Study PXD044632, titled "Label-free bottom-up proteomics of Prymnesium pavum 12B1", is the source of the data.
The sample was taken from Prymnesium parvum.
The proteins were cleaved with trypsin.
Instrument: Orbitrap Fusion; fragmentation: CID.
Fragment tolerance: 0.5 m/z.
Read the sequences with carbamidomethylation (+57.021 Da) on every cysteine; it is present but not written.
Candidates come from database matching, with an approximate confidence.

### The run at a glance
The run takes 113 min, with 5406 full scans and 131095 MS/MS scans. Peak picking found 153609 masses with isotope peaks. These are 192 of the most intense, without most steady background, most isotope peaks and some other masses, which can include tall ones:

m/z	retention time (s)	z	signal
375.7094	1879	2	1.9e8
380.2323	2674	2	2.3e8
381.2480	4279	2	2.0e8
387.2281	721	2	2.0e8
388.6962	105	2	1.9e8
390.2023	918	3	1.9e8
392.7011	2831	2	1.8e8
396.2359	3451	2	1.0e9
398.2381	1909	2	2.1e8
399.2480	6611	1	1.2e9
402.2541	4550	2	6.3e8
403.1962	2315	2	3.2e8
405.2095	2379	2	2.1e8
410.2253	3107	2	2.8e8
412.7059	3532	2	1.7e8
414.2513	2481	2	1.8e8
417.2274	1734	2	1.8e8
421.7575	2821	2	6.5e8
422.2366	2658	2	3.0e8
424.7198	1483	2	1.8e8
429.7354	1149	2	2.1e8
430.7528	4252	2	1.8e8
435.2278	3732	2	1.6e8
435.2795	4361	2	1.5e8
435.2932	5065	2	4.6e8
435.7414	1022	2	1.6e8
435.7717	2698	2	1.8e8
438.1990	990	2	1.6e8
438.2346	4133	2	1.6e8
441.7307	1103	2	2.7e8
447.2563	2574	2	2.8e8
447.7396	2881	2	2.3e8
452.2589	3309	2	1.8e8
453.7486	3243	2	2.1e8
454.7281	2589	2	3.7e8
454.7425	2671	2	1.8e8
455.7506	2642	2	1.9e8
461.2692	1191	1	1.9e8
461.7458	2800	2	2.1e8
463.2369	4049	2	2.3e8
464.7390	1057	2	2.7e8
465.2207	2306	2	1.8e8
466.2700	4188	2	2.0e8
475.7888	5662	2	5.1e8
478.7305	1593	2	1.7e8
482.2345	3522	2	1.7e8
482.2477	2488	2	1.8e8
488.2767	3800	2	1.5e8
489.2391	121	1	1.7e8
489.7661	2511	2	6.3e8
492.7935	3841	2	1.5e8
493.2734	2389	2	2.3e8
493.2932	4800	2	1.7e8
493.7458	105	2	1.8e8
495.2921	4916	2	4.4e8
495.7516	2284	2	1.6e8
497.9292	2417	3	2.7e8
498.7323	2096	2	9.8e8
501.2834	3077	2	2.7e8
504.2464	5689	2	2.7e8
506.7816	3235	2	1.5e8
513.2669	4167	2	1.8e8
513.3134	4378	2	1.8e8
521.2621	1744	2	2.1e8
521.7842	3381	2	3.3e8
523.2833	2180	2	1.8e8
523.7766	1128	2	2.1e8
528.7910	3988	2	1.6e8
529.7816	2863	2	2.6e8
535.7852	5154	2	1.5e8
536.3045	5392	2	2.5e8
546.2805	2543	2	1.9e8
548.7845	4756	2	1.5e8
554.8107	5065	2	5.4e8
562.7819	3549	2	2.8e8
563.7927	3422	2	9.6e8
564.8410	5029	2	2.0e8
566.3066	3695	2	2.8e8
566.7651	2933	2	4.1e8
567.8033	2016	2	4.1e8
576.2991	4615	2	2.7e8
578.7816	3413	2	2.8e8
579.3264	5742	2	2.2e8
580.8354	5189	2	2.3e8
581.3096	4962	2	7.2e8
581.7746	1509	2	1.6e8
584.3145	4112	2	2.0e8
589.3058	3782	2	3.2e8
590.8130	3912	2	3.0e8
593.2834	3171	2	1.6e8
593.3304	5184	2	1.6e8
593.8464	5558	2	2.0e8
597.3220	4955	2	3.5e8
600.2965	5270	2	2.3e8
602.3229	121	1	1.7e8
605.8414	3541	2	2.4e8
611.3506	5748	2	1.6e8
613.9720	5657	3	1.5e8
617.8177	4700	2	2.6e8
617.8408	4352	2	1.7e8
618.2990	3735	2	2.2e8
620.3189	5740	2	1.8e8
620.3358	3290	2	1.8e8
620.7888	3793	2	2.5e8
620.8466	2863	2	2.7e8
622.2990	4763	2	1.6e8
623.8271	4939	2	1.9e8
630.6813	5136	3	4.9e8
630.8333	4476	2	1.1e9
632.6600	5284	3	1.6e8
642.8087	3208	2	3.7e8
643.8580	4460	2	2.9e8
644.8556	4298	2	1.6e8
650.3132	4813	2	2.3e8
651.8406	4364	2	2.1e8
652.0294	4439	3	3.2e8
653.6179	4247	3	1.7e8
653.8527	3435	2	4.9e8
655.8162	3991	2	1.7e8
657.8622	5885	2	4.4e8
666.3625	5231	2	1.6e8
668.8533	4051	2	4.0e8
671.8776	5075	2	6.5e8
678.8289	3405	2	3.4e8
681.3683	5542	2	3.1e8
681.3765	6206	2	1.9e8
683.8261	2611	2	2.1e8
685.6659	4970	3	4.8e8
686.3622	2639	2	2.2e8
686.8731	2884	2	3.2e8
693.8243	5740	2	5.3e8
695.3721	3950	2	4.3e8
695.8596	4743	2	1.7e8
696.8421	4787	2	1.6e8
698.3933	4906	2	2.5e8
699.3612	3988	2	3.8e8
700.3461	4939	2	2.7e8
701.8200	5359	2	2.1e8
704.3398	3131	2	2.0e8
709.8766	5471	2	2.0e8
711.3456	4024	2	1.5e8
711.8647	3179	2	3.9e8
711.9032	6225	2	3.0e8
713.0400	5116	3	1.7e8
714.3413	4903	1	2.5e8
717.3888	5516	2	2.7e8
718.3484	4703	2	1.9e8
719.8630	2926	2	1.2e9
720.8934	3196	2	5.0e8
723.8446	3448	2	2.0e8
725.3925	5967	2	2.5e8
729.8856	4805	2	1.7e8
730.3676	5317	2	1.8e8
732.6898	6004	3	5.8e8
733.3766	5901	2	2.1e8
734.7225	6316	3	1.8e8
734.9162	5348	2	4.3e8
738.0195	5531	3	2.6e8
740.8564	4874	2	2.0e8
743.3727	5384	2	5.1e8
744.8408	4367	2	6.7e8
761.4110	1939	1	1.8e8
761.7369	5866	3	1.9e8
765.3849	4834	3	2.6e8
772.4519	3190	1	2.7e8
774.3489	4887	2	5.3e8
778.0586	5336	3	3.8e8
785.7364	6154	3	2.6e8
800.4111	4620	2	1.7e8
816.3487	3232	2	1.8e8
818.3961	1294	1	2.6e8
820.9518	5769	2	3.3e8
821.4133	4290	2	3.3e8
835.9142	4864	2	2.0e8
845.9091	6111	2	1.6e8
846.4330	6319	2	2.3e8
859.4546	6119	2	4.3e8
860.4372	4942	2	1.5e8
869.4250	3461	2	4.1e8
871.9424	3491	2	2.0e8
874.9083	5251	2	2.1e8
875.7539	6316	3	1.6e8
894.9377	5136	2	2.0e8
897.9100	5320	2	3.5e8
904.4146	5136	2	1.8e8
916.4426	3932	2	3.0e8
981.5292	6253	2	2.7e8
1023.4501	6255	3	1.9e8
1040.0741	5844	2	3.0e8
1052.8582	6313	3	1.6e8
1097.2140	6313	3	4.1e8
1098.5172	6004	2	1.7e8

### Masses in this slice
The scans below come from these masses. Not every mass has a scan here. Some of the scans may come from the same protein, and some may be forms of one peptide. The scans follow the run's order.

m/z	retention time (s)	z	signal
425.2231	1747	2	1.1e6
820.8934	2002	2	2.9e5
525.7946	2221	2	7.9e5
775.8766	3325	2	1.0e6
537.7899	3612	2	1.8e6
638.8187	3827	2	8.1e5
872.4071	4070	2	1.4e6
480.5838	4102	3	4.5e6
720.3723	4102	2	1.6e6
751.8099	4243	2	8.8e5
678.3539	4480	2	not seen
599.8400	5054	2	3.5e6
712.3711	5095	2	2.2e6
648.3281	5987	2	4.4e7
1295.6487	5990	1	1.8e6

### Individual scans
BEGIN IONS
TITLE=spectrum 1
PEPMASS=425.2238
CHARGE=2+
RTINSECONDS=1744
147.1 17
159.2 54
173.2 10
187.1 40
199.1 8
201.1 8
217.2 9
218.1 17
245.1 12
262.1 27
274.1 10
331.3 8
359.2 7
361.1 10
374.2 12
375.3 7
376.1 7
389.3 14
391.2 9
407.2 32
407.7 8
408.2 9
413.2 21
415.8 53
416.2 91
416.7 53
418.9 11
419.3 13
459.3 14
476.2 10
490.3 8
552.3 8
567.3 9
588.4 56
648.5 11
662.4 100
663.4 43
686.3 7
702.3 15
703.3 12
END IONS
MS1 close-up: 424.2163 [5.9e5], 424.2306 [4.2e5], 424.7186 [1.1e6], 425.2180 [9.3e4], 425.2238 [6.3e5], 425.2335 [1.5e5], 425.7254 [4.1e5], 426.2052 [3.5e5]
Best match: FNEQIAK 0.99
Source protein: Heterokaryon incompatibility domain-containing protein (AB1Y20_020064, A0AB34JSL2)
Labelled peaks:
147.1	y1
201.1	y2-NH3
218.1	y2
245.1	b2-NH3
262.1	b2
331.3	y3
374.2	b3-NH3
391.2	b3
416.2	p-H2O^2
459.3	y4
588.4	y5
686.3	b6-NH3
702.3	y6

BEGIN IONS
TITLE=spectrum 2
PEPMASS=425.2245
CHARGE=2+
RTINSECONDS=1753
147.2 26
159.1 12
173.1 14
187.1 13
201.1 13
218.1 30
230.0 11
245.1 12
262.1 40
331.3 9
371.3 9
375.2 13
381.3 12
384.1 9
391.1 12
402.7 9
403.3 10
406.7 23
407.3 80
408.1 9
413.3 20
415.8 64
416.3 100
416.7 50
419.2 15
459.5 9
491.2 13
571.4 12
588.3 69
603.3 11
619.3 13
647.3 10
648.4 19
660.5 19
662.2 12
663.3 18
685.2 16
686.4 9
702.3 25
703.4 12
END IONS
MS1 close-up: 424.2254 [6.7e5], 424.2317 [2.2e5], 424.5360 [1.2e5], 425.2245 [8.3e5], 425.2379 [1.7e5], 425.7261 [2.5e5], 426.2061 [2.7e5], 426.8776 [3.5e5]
The same precursor as scan 1 and at about the same time. The peaks in common include that scan's b2, b3, y1, y2, y3, y5 and y6.
Best match: FNEQIAK 0.99
Source protein: Heterokaryon incompatibility domain-containing protein (AB1Y20_020064, A0AB34JSL2)
Labelled peaks:
147.2	y1
201.1	y2-NH3
218.1	y2
245.1	b2-NH3
262.1	b2
331.3	y3
391.1	b3
416.3	p-H2O^2
588.3	y5
702.3	y6

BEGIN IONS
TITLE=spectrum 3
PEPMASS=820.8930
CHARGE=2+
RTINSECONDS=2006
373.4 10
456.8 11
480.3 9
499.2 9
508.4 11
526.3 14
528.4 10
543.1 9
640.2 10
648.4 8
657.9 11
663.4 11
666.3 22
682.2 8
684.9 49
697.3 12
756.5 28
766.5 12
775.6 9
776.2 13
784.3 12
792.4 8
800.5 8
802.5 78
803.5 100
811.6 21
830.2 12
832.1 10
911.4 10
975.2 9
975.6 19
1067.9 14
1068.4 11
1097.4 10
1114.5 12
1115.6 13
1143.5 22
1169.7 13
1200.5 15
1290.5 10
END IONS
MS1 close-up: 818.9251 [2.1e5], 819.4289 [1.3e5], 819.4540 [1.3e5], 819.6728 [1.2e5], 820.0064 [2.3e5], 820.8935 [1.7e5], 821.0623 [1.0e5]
Best match: SANPAGPAPSQSGGLDSK 0.90
Source protein: Non-specific serine/threonine protein kinase (AB1Y20_019958, A0AB34JWN5)
Labelled peaks:
480.3	b6-H2O
648.4	b8-H2O
663.4	y7
666.3	b8
684.9	y15^2
975.6	y10
1143.5	y12
1200.5	y13

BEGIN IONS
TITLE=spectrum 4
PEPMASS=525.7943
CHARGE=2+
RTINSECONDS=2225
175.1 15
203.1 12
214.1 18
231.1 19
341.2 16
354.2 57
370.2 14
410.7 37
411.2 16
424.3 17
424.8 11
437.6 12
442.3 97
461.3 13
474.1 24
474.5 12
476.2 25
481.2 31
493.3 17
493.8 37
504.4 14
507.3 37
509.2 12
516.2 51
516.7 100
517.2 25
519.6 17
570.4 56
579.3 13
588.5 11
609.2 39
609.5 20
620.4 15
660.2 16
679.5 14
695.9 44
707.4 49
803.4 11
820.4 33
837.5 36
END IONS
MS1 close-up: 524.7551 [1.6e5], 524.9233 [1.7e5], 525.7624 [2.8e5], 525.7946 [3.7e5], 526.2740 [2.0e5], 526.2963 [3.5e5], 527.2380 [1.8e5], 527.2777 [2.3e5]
Best match: VMIHQPLGR 0.99
Source protein: ATP-dependent Clp protease proteolytic subunit (AB1Y20_002648, A0AB34JB78)
Labelled peaks:
175.1	y1
203.1	a2
214.1	y2-H2O
231.1	b2
354.2	y6^2
410.7	y7^2
424.3	y4-H2O
442.3	y4
476.2	y8^2
481.2	b4
516.7	p-H2O^2
570.4	y5
609.2	b5
707.4	y6
820.4	y7

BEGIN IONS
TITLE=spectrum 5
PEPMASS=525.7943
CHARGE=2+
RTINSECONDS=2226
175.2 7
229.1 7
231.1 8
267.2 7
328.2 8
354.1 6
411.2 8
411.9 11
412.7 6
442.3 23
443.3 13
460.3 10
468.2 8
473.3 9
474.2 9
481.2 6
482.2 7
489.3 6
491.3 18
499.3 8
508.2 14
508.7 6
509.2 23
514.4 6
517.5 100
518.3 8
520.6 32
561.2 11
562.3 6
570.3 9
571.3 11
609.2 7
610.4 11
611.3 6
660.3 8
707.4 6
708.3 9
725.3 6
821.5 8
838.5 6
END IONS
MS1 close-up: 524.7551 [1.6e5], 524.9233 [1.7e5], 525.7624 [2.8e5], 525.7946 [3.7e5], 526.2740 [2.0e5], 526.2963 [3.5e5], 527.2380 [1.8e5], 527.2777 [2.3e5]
Same precursor as scan 4 and at about the same time. The peaks in common include scan 4's b2, b4, b5, y1, y4, y5 and y6.
Best match: VMIHQPLGR 0.99
Source protein: ATP-dependent Clp protease proteolytic subunit (AB1Y20_002648, A0AB34JB78)
Labelled peaks:
175.2	y1
231.1	b2
328.2	y3-NH3
442.3	y4
481.2	b4
570.3	y5
609.2	b5
707.4	y6

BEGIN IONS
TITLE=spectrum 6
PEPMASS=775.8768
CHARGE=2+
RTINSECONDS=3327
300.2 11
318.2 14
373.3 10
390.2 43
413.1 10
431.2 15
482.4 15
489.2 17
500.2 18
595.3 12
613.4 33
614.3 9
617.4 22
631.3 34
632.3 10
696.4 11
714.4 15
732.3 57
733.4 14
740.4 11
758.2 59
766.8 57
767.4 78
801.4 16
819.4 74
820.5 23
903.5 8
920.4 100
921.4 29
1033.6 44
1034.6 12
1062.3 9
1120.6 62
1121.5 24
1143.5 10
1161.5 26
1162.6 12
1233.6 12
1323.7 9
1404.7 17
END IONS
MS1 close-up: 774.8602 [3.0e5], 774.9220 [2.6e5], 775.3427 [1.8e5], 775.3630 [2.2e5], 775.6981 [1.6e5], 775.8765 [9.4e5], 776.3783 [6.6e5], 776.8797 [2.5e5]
Best match: TSELSLTSDQVNEK 0.99
Source protein: Heterokaryon incompatibility domain-containing protein (AB1Y20_020064, A0AB34JSL2)
Labelled peaks:
300.2	b3-H2O
318.2	b3
390.2	y3
413.1	b4-H2O
431.2	b4
489.2	y4
500.2	b5-H2O
613.4	b6-H2O
614.3	b6-H2O M+1
617.4	y5
631.3	b6
632.3	b6 M+1
714.4	b7-H2O or y6-H2O
732.3	y6 or b7
766.8	p-H2O^2
801.4	b8-H2O or y7-H2O
819.4	y7
820.5	y7 M+1
903.5	y8-NH3
920.4	y8
921.4	y8 M+1
1033.6	y9
1034.6	y9 M+1
1120.6	y10
1121.5	y10 M+1
1143.5	b11-H2O
1161.5	b11
1162.6	b11 M+1
1233.6	y11
1404.7	b13

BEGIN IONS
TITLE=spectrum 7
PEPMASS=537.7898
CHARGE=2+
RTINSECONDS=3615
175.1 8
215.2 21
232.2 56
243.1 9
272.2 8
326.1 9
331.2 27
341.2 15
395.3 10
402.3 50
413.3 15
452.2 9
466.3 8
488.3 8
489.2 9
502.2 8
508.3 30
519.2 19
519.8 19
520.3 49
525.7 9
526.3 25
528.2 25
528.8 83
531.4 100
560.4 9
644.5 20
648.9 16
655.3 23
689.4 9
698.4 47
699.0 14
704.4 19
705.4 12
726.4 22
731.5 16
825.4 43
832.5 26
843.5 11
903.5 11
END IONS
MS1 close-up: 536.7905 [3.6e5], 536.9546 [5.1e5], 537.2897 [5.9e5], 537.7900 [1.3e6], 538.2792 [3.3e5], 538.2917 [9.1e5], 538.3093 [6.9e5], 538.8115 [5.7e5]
Best match: ELTSLEAVGR 0.99
Source protein: Heterokaryon incompatibility domain-containing protein (AB1Y20_020064, A0AB34JSL2)
Labelled peaks:
175.1	y1
215.2	a2 or y2-NH3
232.2	y2
243.1	b2
326.1	b3-H2O
331.2	y3
402.3	y4
413.3	b4-H2O
526.3	b5-H2O
528.8	p-H2O^2
531.4	y5
644.5	y6
655.3	b6-H2O
726.4	b7-H2O
731.5	y7
825.4	b8-H2O
832.5	y8
843.5	b8

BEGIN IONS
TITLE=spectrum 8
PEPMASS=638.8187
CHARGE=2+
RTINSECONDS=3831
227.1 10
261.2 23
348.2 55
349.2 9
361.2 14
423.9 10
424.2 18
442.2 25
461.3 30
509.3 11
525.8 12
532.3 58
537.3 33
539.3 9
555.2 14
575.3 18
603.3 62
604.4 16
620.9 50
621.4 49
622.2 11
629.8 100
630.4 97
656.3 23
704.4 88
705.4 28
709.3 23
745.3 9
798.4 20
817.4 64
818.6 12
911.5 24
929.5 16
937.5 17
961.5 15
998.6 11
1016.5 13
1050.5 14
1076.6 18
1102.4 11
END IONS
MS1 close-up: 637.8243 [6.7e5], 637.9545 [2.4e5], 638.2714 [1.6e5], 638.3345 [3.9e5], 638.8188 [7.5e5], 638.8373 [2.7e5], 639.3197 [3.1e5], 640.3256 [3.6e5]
Best match: EADGSLTAALSGGK 0.99
Source protein: Glutathione reductase (AB1Y20_003458, A0AB34JD24)
Labelled peaks:
261.2	y3
348.2	y4
442.2	b5-H2O
461.3	y5
532.3	y6
539.3	y12^2
555.2	b6-H2O
603.3	y7
604.4	y7 M+1
629.8	p-H2O^2
656.3	b7-H2O
704.4	y8
705.4	y8 M+1
745.3	b8
798.4	b9-H2O
817.4	y9
818.6	y9 M+1
911.5	b10-H2O
929.5	b10
961.5	y11
1016.5	b11
1076.6	y12

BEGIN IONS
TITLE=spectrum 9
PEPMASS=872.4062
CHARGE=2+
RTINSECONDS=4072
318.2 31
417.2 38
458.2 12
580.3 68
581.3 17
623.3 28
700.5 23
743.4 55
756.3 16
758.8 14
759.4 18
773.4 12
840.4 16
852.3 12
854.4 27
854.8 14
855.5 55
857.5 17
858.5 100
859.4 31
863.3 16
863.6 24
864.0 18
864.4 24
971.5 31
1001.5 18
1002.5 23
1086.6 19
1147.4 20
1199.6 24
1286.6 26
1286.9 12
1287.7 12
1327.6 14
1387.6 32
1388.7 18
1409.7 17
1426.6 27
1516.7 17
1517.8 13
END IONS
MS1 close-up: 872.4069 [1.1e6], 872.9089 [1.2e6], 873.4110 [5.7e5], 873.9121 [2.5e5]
Best match: INETSNNIDYYVNGK 0.99
Source protein: Heterokaryon incompatibility domain-containing protein (AB1Y20_020064, A0AB34JSL2)
Labelled peaks:
318.2	y3
417.2	y4
458.2	b4
580.3	y5
581.3	y5 M+1
743.4	y6
756.3	b7-NH3
758.8	y13^2
773.4	b7
840.4	y7-H2O
858.5	y7
859.4	y7 M+1
863.6	p-H2O^2
971.5	y8
1001.5	b9
1147.4	b10-NH3
1199.6	y10
1286.6	y11
1327.6	b11
1387.6	y12
1388.7	y12 M+1
1409.7	b12-NH3
1426.6	b12
1516.7	y13
1517.8	y13 M+1

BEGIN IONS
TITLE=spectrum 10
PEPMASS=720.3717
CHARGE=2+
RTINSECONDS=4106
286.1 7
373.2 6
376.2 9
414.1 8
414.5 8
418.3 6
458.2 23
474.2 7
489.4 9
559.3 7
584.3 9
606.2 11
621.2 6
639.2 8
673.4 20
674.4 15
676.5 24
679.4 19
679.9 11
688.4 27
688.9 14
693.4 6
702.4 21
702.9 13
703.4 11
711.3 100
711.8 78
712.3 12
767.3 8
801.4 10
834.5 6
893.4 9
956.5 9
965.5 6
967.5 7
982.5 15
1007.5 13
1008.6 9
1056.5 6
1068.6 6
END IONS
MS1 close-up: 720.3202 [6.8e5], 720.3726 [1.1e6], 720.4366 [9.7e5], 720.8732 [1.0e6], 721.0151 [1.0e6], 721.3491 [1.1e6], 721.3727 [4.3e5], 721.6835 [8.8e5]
Best match: EVEM[Oxidation]FDLALTKK 0.90
Source protein: Uncharacterized protein (AB1Y20_013387, A0AB34IGJ4)
Labelled peaks:
376.2	y3
489.4	y4
606.2	y10^2
673.4	y6
711.3	p-H2O^2
767.3	b6

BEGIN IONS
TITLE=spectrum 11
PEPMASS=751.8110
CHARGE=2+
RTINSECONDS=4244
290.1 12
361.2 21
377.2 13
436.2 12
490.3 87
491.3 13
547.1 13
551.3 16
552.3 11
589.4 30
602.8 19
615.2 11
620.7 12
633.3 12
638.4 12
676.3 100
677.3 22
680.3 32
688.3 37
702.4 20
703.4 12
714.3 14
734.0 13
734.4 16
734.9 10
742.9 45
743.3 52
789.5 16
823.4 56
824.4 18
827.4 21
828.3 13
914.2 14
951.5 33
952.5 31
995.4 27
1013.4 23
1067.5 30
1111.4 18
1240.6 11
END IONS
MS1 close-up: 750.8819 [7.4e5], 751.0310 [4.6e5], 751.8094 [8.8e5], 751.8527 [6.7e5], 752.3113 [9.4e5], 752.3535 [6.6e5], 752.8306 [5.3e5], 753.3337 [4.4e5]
Best match: FDECQFSVEADR 0.99
Source protein: Heterokaryon incompatibility domain-containing protein (AB1Y20_020064, A0AB34JSL2)
Labelled peaks:
290.1	y2
361.2	y3
490.3	y4
491.3	y4 M+1
589.4	y5
620.7	y10^2
676.3	y6
677.3	y6 M+1
680.3	b5
742.9	p-H2O^2
823.4	y7
824.4	y7 M+1
827.4	b6
828.3	b6 M+1
914.2	b7
951.5	y8
995.4	b8-H2O
1013.4	b8
1111.4	y9
1240.6	y10

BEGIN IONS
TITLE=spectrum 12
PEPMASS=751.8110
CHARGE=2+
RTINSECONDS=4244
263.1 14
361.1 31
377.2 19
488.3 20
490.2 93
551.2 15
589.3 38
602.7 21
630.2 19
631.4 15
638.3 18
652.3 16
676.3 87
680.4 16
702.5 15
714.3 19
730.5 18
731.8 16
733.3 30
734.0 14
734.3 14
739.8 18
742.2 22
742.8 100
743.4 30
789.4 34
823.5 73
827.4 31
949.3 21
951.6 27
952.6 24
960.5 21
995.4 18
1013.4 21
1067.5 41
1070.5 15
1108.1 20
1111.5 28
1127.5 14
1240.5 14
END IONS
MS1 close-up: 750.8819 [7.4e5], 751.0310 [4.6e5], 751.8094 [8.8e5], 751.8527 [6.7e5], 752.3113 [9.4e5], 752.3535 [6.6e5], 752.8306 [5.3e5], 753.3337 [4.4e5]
Same precursor as scan 11 and at about the same time. Recurring here: scan 11's y3, y4, y5, y6, y7, y8, y9 and y10.
Best match: FDECQFSVEADR 0.99
Source protein: Heterokaryon incompatibility domain-containing protein (AB1Y20_020064, A0AB34JSL2)
Labelled peaks:
263.1	b2
361.1	y3
490.2	y4
589.3	y5
652.3	a5
676.3	y6
680.4	b5
742.8	p-H2O^2
823.5	y7
827.4	b6
951.6	y8
995.4	b8-H2O
1013.4	b8
1111.5	y9
1240.5	y10

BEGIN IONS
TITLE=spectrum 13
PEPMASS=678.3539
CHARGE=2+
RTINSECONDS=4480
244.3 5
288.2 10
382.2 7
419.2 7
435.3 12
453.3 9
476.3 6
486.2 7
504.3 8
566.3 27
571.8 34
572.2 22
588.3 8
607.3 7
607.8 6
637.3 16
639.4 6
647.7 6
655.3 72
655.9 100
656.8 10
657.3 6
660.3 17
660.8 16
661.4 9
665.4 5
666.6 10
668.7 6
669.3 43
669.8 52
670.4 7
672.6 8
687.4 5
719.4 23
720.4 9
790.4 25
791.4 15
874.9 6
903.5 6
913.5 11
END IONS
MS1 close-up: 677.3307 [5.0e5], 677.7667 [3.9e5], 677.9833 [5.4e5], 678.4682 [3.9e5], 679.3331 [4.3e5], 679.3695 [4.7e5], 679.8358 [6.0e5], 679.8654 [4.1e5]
Best match: AAAPAALAMDANLR 0.99
Source protein: BSD domain-containing protein (AB1Y20_011115, A0AB34IPJ5)
Labelled peaks:
288.2	y2
382.2	b5
435.3	b6-H2O
453.3	b6
566.3	b7
571.8	y11^2
588.3	y5
607.3	y12^2
637.3	b8
669.8	p-H2O^2
719.4	y6
720.4	y6 M+1
790.4	y7
791.4	y7 M+1
903.5	y8

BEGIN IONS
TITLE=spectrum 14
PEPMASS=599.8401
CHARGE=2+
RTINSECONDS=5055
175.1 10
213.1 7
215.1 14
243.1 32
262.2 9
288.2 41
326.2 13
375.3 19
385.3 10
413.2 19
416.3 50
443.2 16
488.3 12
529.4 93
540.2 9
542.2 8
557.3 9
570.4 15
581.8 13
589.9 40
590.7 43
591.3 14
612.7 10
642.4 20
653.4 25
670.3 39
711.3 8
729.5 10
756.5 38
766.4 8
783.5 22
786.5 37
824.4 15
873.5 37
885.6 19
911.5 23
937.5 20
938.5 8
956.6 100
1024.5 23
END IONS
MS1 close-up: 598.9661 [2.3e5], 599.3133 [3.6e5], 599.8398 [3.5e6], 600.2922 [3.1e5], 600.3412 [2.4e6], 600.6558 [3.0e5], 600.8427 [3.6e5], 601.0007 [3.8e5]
Best match: IEAENILQIR 0.99
Source protein: ATP-dependent Clp protease proteolytic subunit (AB1Y20_002648, A0AB34JB78)
Labelled peaks:
175.1	y1
215.1	a2
243.1	b2
288.2	y2
416.3	y3
443.2	b4
529.4	y4
540.2	b5-NH3
557.3	b5
590.7	p-H2O^2
642.4	y5
653.4	b6-NH3
670.3	b6
756.5	y6
766.4	b7-NH3
783.5	b7
885.6	y7
911.5	b8
956.6	y8
1024.5	b9

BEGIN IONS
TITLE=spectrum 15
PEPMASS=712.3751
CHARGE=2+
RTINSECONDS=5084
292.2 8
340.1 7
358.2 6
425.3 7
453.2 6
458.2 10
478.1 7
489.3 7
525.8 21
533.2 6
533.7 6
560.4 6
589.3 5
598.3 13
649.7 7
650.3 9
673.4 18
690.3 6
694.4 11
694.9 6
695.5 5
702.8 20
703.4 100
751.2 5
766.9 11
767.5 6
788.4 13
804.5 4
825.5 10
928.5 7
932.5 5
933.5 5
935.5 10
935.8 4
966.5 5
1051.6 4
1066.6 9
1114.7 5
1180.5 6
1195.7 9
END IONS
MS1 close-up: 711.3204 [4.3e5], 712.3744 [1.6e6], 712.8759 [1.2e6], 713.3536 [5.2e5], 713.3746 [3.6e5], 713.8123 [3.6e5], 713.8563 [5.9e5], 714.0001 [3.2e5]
Against scan 10, the neutral mass is about 15.99 Da lighter. The peaks in common include scan 10's y6. Moved by the same mass, divided by the ion's charge: scan 10's b6 to 751.2, y10^2 to 598.3.
Best match: EVEMFDLALTKK 0.99
Source protein: Uncharacterized protein (AB1Y20_013387, A0AB34IGJ4)
Labelled peaks:
340.1	b3-H2O
358.2	b3
560.4	y5
589.3	y10-H2O^2
598.3	y10^2
673.4	y6
703.4	p-H2O^2
751.2	b6
788.4	y7
935.5	y8 or b8
1066.6	y9
1195.7	y10

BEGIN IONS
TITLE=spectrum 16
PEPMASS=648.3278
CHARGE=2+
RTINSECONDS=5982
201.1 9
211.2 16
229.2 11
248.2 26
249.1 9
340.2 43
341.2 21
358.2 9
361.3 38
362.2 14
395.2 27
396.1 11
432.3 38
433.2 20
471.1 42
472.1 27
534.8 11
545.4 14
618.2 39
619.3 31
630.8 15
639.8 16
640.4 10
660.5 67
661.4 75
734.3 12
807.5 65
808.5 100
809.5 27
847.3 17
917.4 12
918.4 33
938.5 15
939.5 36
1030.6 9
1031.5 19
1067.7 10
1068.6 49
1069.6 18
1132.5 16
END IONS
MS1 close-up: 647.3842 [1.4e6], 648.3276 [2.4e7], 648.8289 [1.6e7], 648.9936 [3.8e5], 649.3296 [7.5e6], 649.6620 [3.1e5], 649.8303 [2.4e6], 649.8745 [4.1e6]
Compared with scan 15, this peptide measures about 128.09 Da lighter. Shared peaks include scan 15's b3. Shifted by that mass: that scan's y5 to 432.3 (y4 here), y6 to 545.4 (y5 here), y7 to 660.5 (y6 here), y9 to 938.5 (y8 here), y10 to 1067.7 (y9 here).
Best match: EVEMFDLALTK 0.99
Source protein: Uncharacterized protein (AB1Y20_013387, A0AB34IGJ4)
Labelled peaks:
201.1	a2
211.2	b2-H2O
229.2	b2
248.2	y2
340.2	b3-H2O
358.2	b3
361.3	y3
432.3	y4
471.1	b4-H2O
545.4	y5
618.2	b5-H2O
660.5	y6
807.5	y7
917.4	b8-H2O
938.5	y8
1030.6	b9-H2O
1067.7	y9

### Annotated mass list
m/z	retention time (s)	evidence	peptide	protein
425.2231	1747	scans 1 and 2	FNEQIAK	Heterokaryon incompatibility domain-containing protein (A0AB34JSL2)
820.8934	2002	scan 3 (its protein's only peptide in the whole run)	SANPAGPAPSQSGGLDSK	Non-specific serine/threonine protein kinase (A0AB34JWN5) (rests on one peptide)
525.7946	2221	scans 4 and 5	VMIHQPLGR	ATP-dependent Clp protease proteolytic subunit (A0AB34JB78)
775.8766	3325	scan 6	TSELSLTSDQVNEK	Heterokaryon incompatibility domain-containing protein (A0AB34JSL2)
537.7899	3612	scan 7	ELTSLEAVGR	Heterokaryon incompatibility domain-containing protein (A0AB34JSL2)
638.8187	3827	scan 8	EADGSLTAALSGGK	Glutathione reductase (A0AB34JD24)
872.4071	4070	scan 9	INETSNNIDYYVNGK	Heterokaryon incompatibility domain-containing protein (A0AB34JSL2)
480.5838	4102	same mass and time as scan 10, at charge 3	EVEM[Oxidation]FDLALTKK	Uncharacterized protein (A0AB34IGJ4)
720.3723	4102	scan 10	EVEM[Oxidation]FDLALTKK	Uncharacterized protein (A0AB34IGJ4)
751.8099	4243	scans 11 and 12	FDECQFSVEADR	Heterokaryon incompatibility domain-containing protein (A0AB34JSL2)
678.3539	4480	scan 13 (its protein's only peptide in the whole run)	AAAPAALAMDANLR	BSD domain-containing protein (A0AB34IPJ5) (rests on one peptide)
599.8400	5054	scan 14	IEAENILQIR	ATP-dependent Clp protease proteolytic subunit (A0AB34JB78)
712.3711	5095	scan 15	EVEMFDLALTKK	Uncharacterized protein (A0AB34IGJ4)
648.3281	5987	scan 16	EVEMFDLALTK	Uncharacterized protein (A0AB34IGJ4)
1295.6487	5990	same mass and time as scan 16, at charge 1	EVEMFDLALTK	Uncharacterized protein (A0AB34IGJ4)

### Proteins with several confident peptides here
- Scans 1, 2, 6, 7, 9, 11 and 12: 5 peptides of Heterokaryon incompatibility domain-containing protein (AB1Y20_020064, A0AB34JSL2). These scans cover residues 107-121, 218-227, 289-302, 465-476 and 493-499 of its 697 residues.
- Scans 4, 5 and 14: 2 peptides of ATP-dependent Clp protease proteolytic subunit (AB1Y20_002648, A0AB34JB78). These scans cover residues 162-170 and 180-189 of its 234 residues.
- Scans 10, 15 and 16: 2 peptides of Uncharacterized protein (AB1Y20_013387, A0AB34IGJ4). These scans cover residues 182-193 of its 216 residues.